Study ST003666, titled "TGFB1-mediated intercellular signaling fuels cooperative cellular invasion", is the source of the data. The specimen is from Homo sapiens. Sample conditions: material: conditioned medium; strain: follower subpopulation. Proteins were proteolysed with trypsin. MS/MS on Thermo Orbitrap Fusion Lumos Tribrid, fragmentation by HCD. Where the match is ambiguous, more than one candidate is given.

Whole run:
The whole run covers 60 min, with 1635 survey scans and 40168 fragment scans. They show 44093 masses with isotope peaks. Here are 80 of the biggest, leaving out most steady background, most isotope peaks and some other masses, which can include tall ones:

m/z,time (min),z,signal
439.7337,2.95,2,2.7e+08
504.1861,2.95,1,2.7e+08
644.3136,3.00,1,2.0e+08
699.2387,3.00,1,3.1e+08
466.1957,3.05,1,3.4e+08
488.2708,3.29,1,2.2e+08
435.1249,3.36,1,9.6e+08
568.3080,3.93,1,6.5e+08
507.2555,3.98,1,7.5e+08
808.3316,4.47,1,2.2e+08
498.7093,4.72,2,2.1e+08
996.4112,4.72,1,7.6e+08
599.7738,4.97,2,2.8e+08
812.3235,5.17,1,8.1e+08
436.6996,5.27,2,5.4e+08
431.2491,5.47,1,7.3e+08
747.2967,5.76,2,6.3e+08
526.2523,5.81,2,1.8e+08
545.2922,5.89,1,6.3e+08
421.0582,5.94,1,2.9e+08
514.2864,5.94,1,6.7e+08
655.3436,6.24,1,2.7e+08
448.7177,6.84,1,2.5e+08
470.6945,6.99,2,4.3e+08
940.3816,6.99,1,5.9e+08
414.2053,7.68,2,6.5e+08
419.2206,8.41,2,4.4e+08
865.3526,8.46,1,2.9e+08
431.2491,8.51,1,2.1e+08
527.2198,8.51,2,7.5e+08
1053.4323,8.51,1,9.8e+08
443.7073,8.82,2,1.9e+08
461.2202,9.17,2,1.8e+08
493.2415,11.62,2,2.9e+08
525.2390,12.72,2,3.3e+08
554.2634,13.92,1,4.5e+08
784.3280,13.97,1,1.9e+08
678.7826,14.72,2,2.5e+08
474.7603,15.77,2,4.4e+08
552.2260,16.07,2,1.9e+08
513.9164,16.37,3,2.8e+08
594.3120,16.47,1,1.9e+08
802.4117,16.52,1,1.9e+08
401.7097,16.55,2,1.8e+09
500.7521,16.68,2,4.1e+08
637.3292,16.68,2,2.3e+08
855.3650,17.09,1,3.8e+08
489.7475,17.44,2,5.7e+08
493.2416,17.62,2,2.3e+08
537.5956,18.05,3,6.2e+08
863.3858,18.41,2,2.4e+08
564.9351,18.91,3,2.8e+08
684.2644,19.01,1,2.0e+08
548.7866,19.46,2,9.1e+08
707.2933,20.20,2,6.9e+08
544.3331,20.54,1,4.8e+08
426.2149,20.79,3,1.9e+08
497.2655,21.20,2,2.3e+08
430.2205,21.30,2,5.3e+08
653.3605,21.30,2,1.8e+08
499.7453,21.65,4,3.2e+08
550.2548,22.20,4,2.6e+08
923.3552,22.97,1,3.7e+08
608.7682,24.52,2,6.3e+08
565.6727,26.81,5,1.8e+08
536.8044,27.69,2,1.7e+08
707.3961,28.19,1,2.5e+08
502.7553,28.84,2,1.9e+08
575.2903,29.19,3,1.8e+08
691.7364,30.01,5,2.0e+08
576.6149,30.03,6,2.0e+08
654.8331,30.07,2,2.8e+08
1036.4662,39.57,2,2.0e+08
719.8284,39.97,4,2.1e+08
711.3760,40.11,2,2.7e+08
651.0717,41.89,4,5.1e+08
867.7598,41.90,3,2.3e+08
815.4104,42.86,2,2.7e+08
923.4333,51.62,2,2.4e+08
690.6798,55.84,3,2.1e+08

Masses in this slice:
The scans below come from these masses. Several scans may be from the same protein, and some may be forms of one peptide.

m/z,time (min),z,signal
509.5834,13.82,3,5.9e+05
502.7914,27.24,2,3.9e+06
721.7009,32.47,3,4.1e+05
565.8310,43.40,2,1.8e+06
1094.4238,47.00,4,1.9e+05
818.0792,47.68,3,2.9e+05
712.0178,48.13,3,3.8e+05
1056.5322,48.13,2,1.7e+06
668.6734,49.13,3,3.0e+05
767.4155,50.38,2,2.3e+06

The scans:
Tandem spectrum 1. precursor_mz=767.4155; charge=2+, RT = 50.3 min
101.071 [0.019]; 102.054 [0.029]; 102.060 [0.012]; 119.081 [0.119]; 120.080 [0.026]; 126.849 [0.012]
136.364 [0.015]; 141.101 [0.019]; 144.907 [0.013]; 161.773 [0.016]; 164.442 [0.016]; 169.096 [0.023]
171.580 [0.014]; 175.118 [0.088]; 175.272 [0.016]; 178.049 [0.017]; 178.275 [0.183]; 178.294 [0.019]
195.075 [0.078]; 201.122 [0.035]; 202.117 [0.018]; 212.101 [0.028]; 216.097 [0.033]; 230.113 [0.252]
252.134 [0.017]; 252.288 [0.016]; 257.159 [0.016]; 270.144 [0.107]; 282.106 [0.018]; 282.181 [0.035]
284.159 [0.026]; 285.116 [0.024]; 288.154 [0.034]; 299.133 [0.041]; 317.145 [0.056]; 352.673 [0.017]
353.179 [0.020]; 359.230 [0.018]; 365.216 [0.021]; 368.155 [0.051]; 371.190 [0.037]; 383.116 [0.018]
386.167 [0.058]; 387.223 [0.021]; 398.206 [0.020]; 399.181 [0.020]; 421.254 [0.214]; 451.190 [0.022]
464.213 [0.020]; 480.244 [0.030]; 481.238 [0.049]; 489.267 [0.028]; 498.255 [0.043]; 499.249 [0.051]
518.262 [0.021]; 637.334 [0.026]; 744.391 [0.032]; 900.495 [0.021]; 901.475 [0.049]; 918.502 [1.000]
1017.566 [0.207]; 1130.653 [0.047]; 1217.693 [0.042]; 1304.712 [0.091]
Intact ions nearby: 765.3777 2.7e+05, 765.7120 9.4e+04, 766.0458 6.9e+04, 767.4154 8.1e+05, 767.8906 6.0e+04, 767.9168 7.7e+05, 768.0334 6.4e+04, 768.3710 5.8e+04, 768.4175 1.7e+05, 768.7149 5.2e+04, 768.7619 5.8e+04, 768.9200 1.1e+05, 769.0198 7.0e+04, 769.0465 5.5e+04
Top hit: TQSSLVPALTDFVR [confident]
Protein: Protein CutA (CUTA, O60888)
Fragment annotation: 175.118 -> y1, 421.254 -> y3, 637.334 -> y5, 918.502 -> y8, 1017.566 -> y9, 1130.653 -> y10, 1217.693 -> y11, 1304.712 -> y12, 230.113 -> b2, 317.145 -> b3, 257.159 -> y2-17, 900.495 -> y8-18, 901.475 -> y8-17, 212.101 -> b2-18, 299.133 -> b3-18, 386.167 -> b4-18, 499.249 -> b5-18, 202.117 -> a2, 141.101 -> int PA-28, 169.096 -> int PA, 201.122 -> int SL, 216.097 -> int QS, 270.144 -> int SSL-18, 282.181 -> int PAL, 288.154 -> int SSL, 387.223 -> int SSLV, 498.255 -> int PALTD, 101.071 -> immonium Q, 120.080 -> immonium F

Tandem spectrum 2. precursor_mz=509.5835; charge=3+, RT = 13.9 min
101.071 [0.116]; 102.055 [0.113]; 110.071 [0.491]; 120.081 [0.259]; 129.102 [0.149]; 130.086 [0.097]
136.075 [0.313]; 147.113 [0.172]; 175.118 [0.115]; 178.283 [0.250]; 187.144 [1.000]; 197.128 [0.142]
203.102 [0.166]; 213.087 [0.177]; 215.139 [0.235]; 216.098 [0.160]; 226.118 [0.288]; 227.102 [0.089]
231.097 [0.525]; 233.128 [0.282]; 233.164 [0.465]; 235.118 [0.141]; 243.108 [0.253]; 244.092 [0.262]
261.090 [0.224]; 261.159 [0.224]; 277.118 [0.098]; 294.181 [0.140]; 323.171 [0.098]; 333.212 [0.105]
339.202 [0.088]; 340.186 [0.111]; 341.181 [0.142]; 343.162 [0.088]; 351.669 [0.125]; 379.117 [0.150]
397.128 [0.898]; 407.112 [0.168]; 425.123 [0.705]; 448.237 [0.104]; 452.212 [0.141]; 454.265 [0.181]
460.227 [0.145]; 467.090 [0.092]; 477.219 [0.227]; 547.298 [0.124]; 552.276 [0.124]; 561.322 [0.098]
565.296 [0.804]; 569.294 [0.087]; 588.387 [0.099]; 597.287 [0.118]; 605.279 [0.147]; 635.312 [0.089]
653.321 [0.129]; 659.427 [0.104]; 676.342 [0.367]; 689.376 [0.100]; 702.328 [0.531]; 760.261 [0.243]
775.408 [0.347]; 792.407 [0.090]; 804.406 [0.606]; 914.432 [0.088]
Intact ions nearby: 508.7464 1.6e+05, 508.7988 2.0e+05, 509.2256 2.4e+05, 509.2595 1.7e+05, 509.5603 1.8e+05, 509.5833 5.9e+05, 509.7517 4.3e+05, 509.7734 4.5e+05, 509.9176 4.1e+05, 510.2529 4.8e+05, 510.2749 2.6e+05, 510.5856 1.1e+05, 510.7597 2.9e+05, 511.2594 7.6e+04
Top hit: LPEPQPYPGAPHHS [leaning]
Protein: Collagen alpha-1(XVIII) chain (COL18A1, P39060), if the peptide is right
Fragment annotation: 243.108 -> y2, 477.219 -> y4, 605.279 -> y6, 702.328 -> y7, 351.669 -> y7^2, 340.186 -> b3, 565.296 -> b5, 226.118 -> int PGA, 323.171 -> int PQP, 452.212 -> int PEPQ, 460.227 -> int PGAPH, 597.287 -> int PGAPHH, 101.071 -> immonium Q, 102.055 -> immonium E, 110.071 -> immonium H, 136.075 -> immonium Y

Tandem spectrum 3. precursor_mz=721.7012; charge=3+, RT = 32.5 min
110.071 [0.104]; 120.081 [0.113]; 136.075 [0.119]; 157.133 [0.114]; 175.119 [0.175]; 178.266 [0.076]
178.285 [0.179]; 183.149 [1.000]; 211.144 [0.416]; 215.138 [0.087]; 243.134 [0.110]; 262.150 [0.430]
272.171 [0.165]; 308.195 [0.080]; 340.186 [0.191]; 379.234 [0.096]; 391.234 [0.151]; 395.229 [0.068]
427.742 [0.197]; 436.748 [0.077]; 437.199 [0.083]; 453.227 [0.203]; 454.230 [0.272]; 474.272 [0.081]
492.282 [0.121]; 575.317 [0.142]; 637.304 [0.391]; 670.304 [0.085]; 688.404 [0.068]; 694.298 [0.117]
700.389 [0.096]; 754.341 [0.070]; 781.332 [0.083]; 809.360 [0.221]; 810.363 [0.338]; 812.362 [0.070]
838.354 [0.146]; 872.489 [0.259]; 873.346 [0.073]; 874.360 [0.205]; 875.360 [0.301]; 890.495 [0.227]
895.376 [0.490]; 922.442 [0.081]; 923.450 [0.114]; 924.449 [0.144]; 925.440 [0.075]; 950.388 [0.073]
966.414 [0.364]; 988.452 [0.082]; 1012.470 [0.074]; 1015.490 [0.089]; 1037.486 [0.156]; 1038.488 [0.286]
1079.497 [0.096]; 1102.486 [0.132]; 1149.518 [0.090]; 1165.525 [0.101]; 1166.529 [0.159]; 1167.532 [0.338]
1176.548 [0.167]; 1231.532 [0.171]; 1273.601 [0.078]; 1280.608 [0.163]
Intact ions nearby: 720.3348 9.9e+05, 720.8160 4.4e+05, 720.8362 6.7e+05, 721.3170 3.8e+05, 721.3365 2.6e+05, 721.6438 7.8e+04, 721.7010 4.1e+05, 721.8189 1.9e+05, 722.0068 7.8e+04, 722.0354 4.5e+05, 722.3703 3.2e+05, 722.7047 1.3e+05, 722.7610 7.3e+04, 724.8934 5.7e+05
Top hit: LPAPP[+15.9949]PVTTPPLAGGSSTEDSR [tentative] / LPAP[+15.9949]PPVTTPPLAGGSSTEDSR [doubtful] / LPAPPP[+15.9949]VTTPPLAGGSSTEDSR [doubtful]
Protein: Collagen alpha-1(XVIII) chain (COL18A1, P39060), if the peptide is right
Fragment annotation under the best match: 175.119 -> y1, 262.150 -> y2, 694.298 -> y6, 781.332 -> y7, 838.354 -> y8, 895.376 -> y9, 966.414 -> y10, 1079.497 -> y11, 1176.548 -> y12, 1273.601 -> y13, 637.304 -> y13^2, 211.144 -> b2, 379.234 -> b4, 492.282 -> b5, 688.404 -> b7, 890.495 -> b9, 474.272 -> b5-18, 872.489 -> b9-18, 183.149 -> a2, 308.195 -> int PPL, 575.317 -> int PAPP[+15.9949]PV

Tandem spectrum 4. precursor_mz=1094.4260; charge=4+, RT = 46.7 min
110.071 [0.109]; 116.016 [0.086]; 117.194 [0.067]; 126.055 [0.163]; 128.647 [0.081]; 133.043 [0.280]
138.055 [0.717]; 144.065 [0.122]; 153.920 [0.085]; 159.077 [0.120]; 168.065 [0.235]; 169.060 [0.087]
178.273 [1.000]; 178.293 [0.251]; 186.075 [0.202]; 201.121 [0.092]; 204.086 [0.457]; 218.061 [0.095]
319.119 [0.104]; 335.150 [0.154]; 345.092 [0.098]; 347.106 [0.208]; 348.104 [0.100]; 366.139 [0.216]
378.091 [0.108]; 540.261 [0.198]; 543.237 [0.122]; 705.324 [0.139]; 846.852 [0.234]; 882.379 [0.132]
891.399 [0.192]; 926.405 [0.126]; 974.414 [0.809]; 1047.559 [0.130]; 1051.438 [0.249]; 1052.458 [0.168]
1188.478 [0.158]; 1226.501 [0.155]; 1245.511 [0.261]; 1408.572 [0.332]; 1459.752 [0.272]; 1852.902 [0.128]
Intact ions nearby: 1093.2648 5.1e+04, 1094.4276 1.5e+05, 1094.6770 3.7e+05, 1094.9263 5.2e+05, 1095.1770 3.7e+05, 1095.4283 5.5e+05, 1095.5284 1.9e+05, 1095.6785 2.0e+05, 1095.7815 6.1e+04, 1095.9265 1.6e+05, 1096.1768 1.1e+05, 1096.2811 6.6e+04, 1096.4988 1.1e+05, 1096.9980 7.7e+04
Top hit: DAC[+57.0215]GC[+57.0215]C[+57.0215]WEC[+57.0215]ANLEGQLC[+57.0215]DLDPSAHFYGHC[+57.0215]GEQLEC[+57.0215]R [fairly confident]
Protein: Kazal-type serine protease inhibitor domain-containing protein 1 (KAZALD1, Q96I82)
Fragment annotation: 335.150 -> y2, 891.399 -> y7, 1051.438 -> y8, 1188.478 -> y9, 1245.511 -> y10, 1408.572 -> y11, 846.852 -> y13^2, 882.379 -> y14^2, 974.414 -> y16^2, 347.106 -> b3, 169.060 -> b2-18, 159.077 -> a2, 378.091 -> int C[+57.0215]GC[+57.0215], 540.261 -> int PSAHF, 110.071 -> immonium H, 133.043 -> immonium C(cam)

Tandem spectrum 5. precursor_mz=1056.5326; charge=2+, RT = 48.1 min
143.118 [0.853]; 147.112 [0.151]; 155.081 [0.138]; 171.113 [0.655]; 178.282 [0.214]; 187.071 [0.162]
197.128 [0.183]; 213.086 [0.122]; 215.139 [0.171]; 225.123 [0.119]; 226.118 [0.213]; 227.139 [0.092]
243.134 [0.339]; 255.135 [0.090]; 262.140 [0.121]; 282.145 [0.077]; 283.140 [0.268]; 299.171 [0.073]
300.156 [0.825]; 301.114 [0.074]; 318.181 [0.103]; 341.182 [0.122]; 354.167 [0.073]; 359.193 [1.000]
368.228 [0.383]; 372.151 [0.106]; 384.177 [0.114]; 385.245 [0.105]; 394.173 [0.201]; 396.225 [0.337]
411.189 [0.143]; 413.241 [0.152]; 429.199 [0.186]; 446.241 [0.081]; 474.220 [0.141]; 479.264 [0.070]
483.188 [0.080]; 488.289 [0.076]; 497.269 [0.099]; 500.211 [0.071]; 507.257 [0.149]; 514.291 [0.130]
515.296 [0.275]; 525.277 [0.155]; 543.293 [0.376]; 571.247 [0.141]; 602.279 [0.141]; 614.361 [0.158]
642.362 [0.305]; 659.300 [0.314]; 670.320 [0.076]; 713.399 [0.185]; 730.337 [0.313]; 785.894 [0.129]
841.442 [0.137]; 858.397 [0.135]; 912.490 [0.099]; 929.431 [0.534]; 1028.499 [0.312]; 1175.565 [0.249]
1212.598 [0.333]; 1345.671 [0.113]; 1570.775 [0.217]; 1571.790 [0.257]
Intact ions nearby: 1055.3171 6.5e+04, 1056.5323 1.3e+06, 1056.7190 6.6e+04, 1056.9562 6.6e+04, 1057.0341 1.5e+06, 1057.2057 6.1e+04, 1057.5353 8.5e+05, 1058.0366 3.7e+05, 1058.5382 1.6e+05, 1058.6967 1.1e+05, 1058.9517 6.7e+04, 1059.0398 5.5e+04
Top hit: GLELEPGAGLFVAQAGGADPDK [confident]
Protein: Collagen alpha-1(XVIII) chain (COL18A1, P39060)
Fragment annotation: 147.112 -> y1, 262.140 -> y2, 359.193 -> y3, 474.220 -> y4, 602.279 -> y6, 659.300 -> y7, 730.337 -> y8, 858.397 -> y9, 929.431 -> y10, 1028.499 -> y11, 1175.565 -> y12, 1345.671 -> y14, 1570.775 -> y17, 785.894 -> y17^2, 171.113 -> b2, 300.156 -> b3, 413.241 -> b4, 341.182 -> y3-18, 282.145 -> b3-18, 143.118 -> a2, 385.245 -> a4, 155.081 -> int PG, 187.071 -> int AD, 213.086 -> int DP, 215.139 -> int LE-28, 225.123 -> int LE-18, 226.118 -> int PGA, 243.134 -> int LE, 283.140 -> int PGAG, 299.171 -> int VAQ, 301.114 -> int GGAD, 318.181 -> int GLF, 396.225 -> int PGAGL, 446.241 -> int FVAQ, 543.293 -> int PGAGLF, 1571.790 -> y17 iso1

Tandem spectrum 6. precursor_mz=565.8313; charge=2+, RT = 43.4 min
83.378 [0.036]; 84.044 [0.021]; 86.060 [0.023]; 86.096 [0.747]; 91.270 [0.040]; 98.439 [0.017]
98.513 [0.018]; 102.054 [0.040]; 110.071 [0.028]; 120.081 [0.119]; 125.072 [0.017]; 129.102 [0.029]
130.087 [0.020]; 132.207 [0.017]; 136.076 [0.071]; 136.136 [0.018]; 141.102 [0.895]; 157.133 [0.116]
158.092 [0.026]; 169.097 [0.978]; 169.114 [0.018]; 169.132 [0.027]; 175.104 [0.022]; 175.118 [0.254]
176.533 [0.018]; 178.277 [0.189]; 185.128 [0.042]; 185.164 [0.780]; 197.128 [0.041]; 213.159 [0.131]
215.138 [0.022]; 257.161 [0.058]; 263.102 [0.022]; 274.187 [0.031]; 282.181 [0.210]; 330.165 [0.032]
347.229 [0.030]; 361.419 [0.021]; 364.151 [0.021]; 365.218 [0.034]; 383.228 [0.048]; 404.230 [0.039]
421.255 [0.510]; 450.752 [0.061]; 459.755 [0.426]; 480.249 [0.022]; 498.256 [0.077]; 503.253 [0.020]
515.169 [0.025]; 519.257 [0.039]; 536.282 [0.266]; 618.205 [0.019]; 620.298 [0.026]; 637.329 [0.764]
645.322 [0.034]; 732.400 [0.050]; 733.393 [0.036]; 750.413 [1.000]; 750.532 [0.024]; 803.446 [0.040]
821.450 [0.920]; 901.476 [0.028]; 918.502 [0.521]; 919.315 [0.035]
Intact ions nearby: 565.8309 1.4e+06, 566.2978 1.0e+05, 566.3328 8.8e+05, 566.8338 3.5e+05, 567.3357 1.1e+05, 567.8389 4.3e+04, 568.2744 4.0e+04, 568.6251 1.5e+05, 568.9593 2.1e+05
Compared with scan 1, this peptide measures about 403.17 Da lighter. The peaks in common include scan 1's y1, y3, y5 and y8.
Top hit: LVPALTDFVR [confident]
Protein: Protein CutA (CUTA, O60888)
Fragment annotation: 175.118 -> y1, 274.187 -> y2, 421.255 -> y3, 536.282 -> y4, 637.329 -> y5, 750.413 -> y6, 821.450 -> y7, 918.502 -> y8, 459.755 -> y8^2, 213.159 -> b2, 158.092 -> y1-17, 257.161 -> y2-17, 404.230 -> y3-17, 519.257 -> y4-17, 620.298 -> y5-17, 732.400 -> y6-18, 733.393 -> y6-17, 803.446 -> y7-18, 901.476 -> y8-17, 450.752 -> y8-18^2, 185.164 -> a2, 141.102 -> int PA-28, 157.133 -> int AL-28, 169.097 -> int PA, 169.132 -> int VP-28, 185.128 -> int AL, 197.128 -> int VP, 215.138 -> int LT, 263.102 -> int DF, 282.181 -> int PAL, 330.165 -> int LTD, 364.151 -> int TDF, 383.228 -> int PALT, 498.256 -> int PALTD, 645.322 -> int PALTDF, 86.096 -> immonium L/I, 120.081 -> immonium F

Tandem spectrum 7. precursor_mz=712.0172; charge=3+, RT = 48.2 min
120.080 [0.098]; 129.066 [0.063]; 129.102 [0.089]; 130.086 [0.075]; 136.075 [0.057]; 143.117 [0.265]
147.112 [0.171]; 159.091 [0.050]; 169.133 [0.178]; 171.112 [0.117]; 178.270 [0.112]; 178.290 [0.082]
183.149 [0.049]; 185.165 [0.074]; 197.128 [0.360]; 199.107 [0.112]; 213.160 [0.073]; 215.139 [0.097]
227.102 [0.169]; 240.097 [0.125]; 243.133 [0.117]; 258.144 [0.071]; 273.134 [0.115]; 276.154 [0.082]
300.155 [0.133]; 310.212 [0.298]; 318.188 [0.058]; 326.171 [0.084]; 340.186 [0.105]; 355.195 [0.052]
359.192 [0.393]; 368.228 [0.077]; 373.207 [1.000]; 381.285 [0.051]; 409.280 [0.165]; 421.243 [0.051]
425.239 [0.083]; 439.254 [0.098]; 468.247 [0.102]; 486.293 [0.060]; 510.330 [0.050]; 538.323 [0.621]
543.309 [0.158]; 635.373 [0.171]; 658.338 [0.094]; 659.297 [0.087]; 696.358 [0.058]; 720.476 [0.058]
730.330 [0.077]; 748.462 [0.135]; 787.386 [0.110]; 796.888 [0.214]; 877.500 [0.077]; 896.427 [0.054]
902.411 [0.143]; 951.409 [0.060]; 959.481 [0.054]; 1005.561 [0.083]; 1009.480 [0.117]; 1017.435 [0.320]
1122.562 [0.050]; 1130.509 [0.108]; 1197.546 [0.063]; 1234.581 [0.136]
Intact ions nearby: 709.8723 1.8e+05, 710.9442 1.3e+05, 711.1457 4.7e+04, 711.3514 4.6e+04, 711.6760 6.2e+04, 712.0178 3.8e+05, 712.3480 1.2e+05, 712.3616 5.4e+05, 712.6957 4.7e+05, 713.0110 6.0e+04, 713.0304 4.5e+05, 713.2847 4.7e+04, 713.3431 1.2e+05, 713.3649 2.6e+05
Top hit: no confident match

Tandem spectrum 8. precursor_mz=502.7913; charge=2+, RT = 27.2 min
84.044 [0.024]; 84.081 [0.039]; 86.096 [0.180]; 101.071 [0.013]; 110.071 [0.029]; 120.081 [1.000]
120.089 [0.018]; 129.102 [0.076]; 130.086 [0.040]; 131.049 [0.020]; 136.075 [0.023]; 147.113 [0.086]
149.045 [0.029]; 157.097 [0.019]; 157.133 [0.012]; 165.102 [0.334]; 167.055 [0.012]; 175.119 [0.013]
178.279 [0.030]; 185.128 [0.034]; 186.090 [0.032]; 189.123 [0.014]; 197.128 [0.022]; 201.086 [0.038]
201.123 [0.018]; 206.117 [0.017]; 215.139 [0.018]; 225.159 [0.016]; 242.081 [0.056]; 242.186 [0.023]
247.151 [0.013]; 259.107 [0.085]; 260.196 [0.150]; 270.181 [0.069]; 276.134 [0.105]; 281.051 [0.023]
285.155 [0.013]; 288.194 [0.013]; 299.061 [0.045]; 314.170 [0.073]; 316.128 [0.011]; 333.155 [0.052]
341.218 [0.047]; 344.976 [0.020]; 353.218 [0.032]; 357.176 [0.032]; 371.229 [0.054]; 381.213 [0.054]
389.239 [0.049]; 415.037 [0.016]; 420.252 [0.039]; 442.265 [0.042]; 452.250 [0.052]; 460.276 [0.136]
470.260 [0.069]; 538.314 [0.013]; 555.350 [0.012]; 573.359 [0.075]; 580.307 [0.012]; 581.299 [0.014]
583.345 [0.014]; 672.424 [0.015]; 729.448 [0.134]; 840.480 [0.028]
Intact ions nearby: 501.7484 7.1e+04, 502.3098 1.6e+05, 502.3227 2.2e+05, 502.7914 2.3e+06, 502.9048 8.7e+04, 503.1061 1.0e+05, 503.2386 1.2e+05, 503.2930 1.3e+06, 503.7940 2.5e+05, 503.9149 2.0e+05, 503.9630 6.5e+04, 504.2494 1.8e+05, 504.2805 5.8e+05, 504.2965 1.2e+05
Top hit: FQGVIAELK [confident]
Protein: Collagen alpha-1(XVIII) chain (COL18A1, P39060)
Fragment annotation: 147.113 -> y1, 260.196 -> y2, 389.239 -> y3, 460.276 -> y4, 573.359 -> y5, 672.424 -> y6, 729.448 -> y7, 276.134 -> b2, 333.155 -> b3, 129.102 -> y1-18, 130.086 -> y1-17, 242.186 -> y2-18, 371.229 -> y3-18, 442.265 -> y4-18, 555.350 -> y5-18, 840.480 -> y8-17, 420.252 -> y8-18^2, 259.107 -> b2-17, 316.128 -> b3-17, 157.097 -> int GV, 157.133 -> int IA-28, 185.128 -> int IA, 201.086 -> int AE, 270.181 -> int GVI, 285.155 -> int QGV, 314.170 -> int IAE, 341.218 -> int GVIA, 84.044 -> immonium E-18, 84.081 -> immonium K-17, 86.096 -> immonium L/I, 101.071 -> immonium Q, 120.081 -> immonium F

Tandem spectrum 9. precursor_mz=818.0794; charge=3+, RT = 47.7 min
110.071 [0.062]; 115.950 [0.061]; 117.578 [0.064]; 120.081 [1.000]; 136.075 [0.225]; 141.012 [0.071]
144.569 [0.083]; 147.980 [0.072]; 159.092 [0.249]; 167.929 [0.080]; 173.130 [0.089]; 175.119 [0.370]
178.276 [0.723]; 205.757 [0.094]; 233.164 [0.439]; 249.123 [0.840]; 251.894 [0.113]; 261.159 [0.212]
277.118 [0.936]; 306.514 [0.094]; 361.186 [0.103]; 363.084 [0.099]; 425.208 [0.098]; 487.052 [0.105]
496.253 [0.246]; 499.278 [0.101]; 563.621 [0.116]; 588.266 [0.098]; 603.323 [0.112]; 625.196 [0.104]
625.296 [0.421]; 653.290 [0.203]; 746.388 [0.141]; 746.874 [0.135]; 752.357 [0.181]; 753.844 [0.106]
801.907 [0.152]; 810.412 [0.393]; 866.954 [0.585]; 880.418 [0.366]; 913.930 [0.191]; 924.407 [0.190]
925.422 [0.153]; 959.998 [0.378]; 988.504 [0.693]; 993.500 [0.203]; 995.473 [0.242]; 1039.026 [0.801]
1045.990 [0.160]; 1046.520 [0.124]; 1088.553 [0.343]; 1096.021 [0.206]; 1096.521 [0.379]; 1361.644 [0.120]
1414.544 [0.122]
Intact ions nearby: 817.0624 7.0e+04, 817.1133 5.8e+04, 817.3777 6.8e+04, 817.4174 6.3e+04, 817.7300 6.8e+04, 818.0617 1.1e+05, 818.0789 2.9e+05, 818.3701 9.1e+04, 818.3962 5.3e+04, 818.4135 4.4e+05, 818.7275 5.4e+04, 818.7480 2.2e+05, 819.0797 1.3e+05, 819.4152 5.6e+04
Top hit: FEVTGWLQIQAVRPSDEGTYR [confident]
Protein: Kazal-type serine protease inhibitor domain-containing protein 1 (KAZALD1, Q96I82)
Fragment annotation: 175.119 -> y1, 496.253 -> y4, 625.296 -> y5, 924.407 -> y8, 746.388 -> y13^2, 810.412 -> y14^2, 866.954 -> y15^2, 959.998 -> y16^2, 988.504 -> y17^2, 1039.026 -> y18^2, 1088.553 -> y19^2, 277.118 -> b2, 1361.644 -> y12-17, 801.907 -> y14-17^2, 249.123 -> a2, 120.081 -> immonium F, 136.075 -> immonium Y, 159.092 -> immonium W

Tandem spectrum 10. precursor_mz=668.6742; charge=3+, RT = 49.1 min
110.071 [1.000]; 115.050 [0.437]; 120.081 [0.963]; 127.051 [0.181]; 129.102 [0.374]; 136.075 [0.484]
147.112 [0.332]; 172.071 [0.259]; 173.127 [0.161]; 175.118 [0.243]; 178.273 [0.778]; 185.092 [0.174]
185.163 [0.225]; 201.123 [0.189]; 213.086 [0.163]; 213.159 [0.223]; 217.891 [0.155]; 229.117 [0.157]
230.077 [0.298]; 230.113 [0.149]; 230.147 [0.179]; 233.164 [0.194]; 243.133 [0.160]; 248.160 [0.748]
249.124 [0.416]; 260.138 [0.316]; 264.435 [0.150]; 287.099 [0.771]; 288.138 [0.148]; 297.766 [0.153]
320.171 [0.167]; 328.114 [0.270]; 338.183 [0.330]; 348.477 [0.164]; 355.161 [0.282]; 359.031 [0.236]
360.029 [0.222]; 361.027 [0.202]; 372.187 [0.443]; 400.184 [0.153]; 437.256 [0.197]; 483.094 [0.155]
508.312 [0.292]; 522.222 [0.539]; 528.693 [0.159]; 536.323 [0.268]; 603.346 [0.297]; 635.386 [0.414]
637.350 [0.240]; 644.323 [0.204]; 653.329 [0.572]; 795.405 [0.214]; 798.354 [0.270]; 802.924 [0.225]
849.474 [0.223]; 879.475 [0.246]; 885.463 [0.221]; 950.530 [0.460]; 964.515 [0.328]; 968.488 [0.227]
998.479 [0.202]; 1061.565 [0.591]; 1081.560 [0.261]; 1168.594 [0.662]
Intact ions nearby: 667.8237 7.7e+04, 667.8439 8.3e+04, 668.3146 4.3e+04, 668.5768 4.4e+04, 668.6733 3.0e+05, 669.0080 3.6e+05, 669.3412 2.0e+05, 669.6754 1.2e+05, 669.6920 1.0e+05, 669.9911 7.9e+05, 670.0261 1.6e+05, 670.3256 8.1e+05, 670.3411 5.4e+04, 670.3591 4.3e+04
Top hit: GGGDLVSIHSMAELEFITK [confident]
Protein: C-type mannose receptor 2 (MRC2, Q9UBG0)
Fragment annotation: 147.112 -> y1, 248.160 -> y2, 508.312 -> y4, 637.350 -> y5, 879.475 -> y7, 950.530 -> y8, 1081.560 -> y9, 1168.594 -> y10, 653.329 -> y11^2, 802.924 -> y14^2, 115.050 -> b2, 172.071 -> b3, 287.099 -> b4, 400.184 -> b5, 129.102 -> y1-18, 230.147 -> y2-18, 644.323 -> y11-18^2, 372.187 -> a5, 230.077 -> int GGD, 320.171 -> int SIH-18, 338.183 -> int SIH, 110.071 -> immonium H, 120.081 -> immonium F

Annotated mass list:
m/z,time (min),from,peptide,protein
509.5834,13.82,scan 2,LPEPQPYPGAPHHS (uncertain),"COL18A1, if the peptide is right"
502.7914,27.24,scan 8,FQGVIAELK,COL18A1
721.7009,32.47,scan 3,LPAPP[+15.9949]PVTTPPLAGGSSTEDSR (only a guess),"COL18A1, if the peptide is right"
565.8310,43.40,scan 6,LVPALTDFVR,CUTA
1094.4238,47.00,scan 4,DAC[+57.0215]GC[+57.0215]C[+57.0215]WEC[+57.0215]ANLEGQLC[+57.0215]DLDPSAHFYGHC[+57.0215]GEQLEC[+57.0215]R,KAZALD1
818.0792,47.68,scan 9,FEVTGWLQIQAVRPSDEGTYR,KAZALD1
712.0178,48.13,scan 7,unlabelled,-
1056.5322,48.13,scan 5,GLELEPGAGLFVAQAGGADPDK,COL18A1
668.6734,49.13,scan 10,GGGDLVSIHSMAELEFITK,MRC2
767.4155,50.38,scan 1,TQSSLVPALTDFVR,CUTA

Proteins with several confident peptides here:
- Scans 1 and 6: 2 peptides of Protein CutA (CUTA, O60888). These scans cover residues 125-138 of its 179 residues.
- Scans 4 and 9: 2 peptides of Kazal-type serine protease inhibitor domain-containing protein 1 (KAZALD1, Q96I82). These scans cover residues 74-109 and 232-252 of its 304 residues.
- Scans 5 and 8: 2 peptides of Collagen alpha-1(XVIII) chain (COL18A1, P39060). These scans cover residues 609-639 of its 1754 residues. Scans 2 and 3 may belong here too.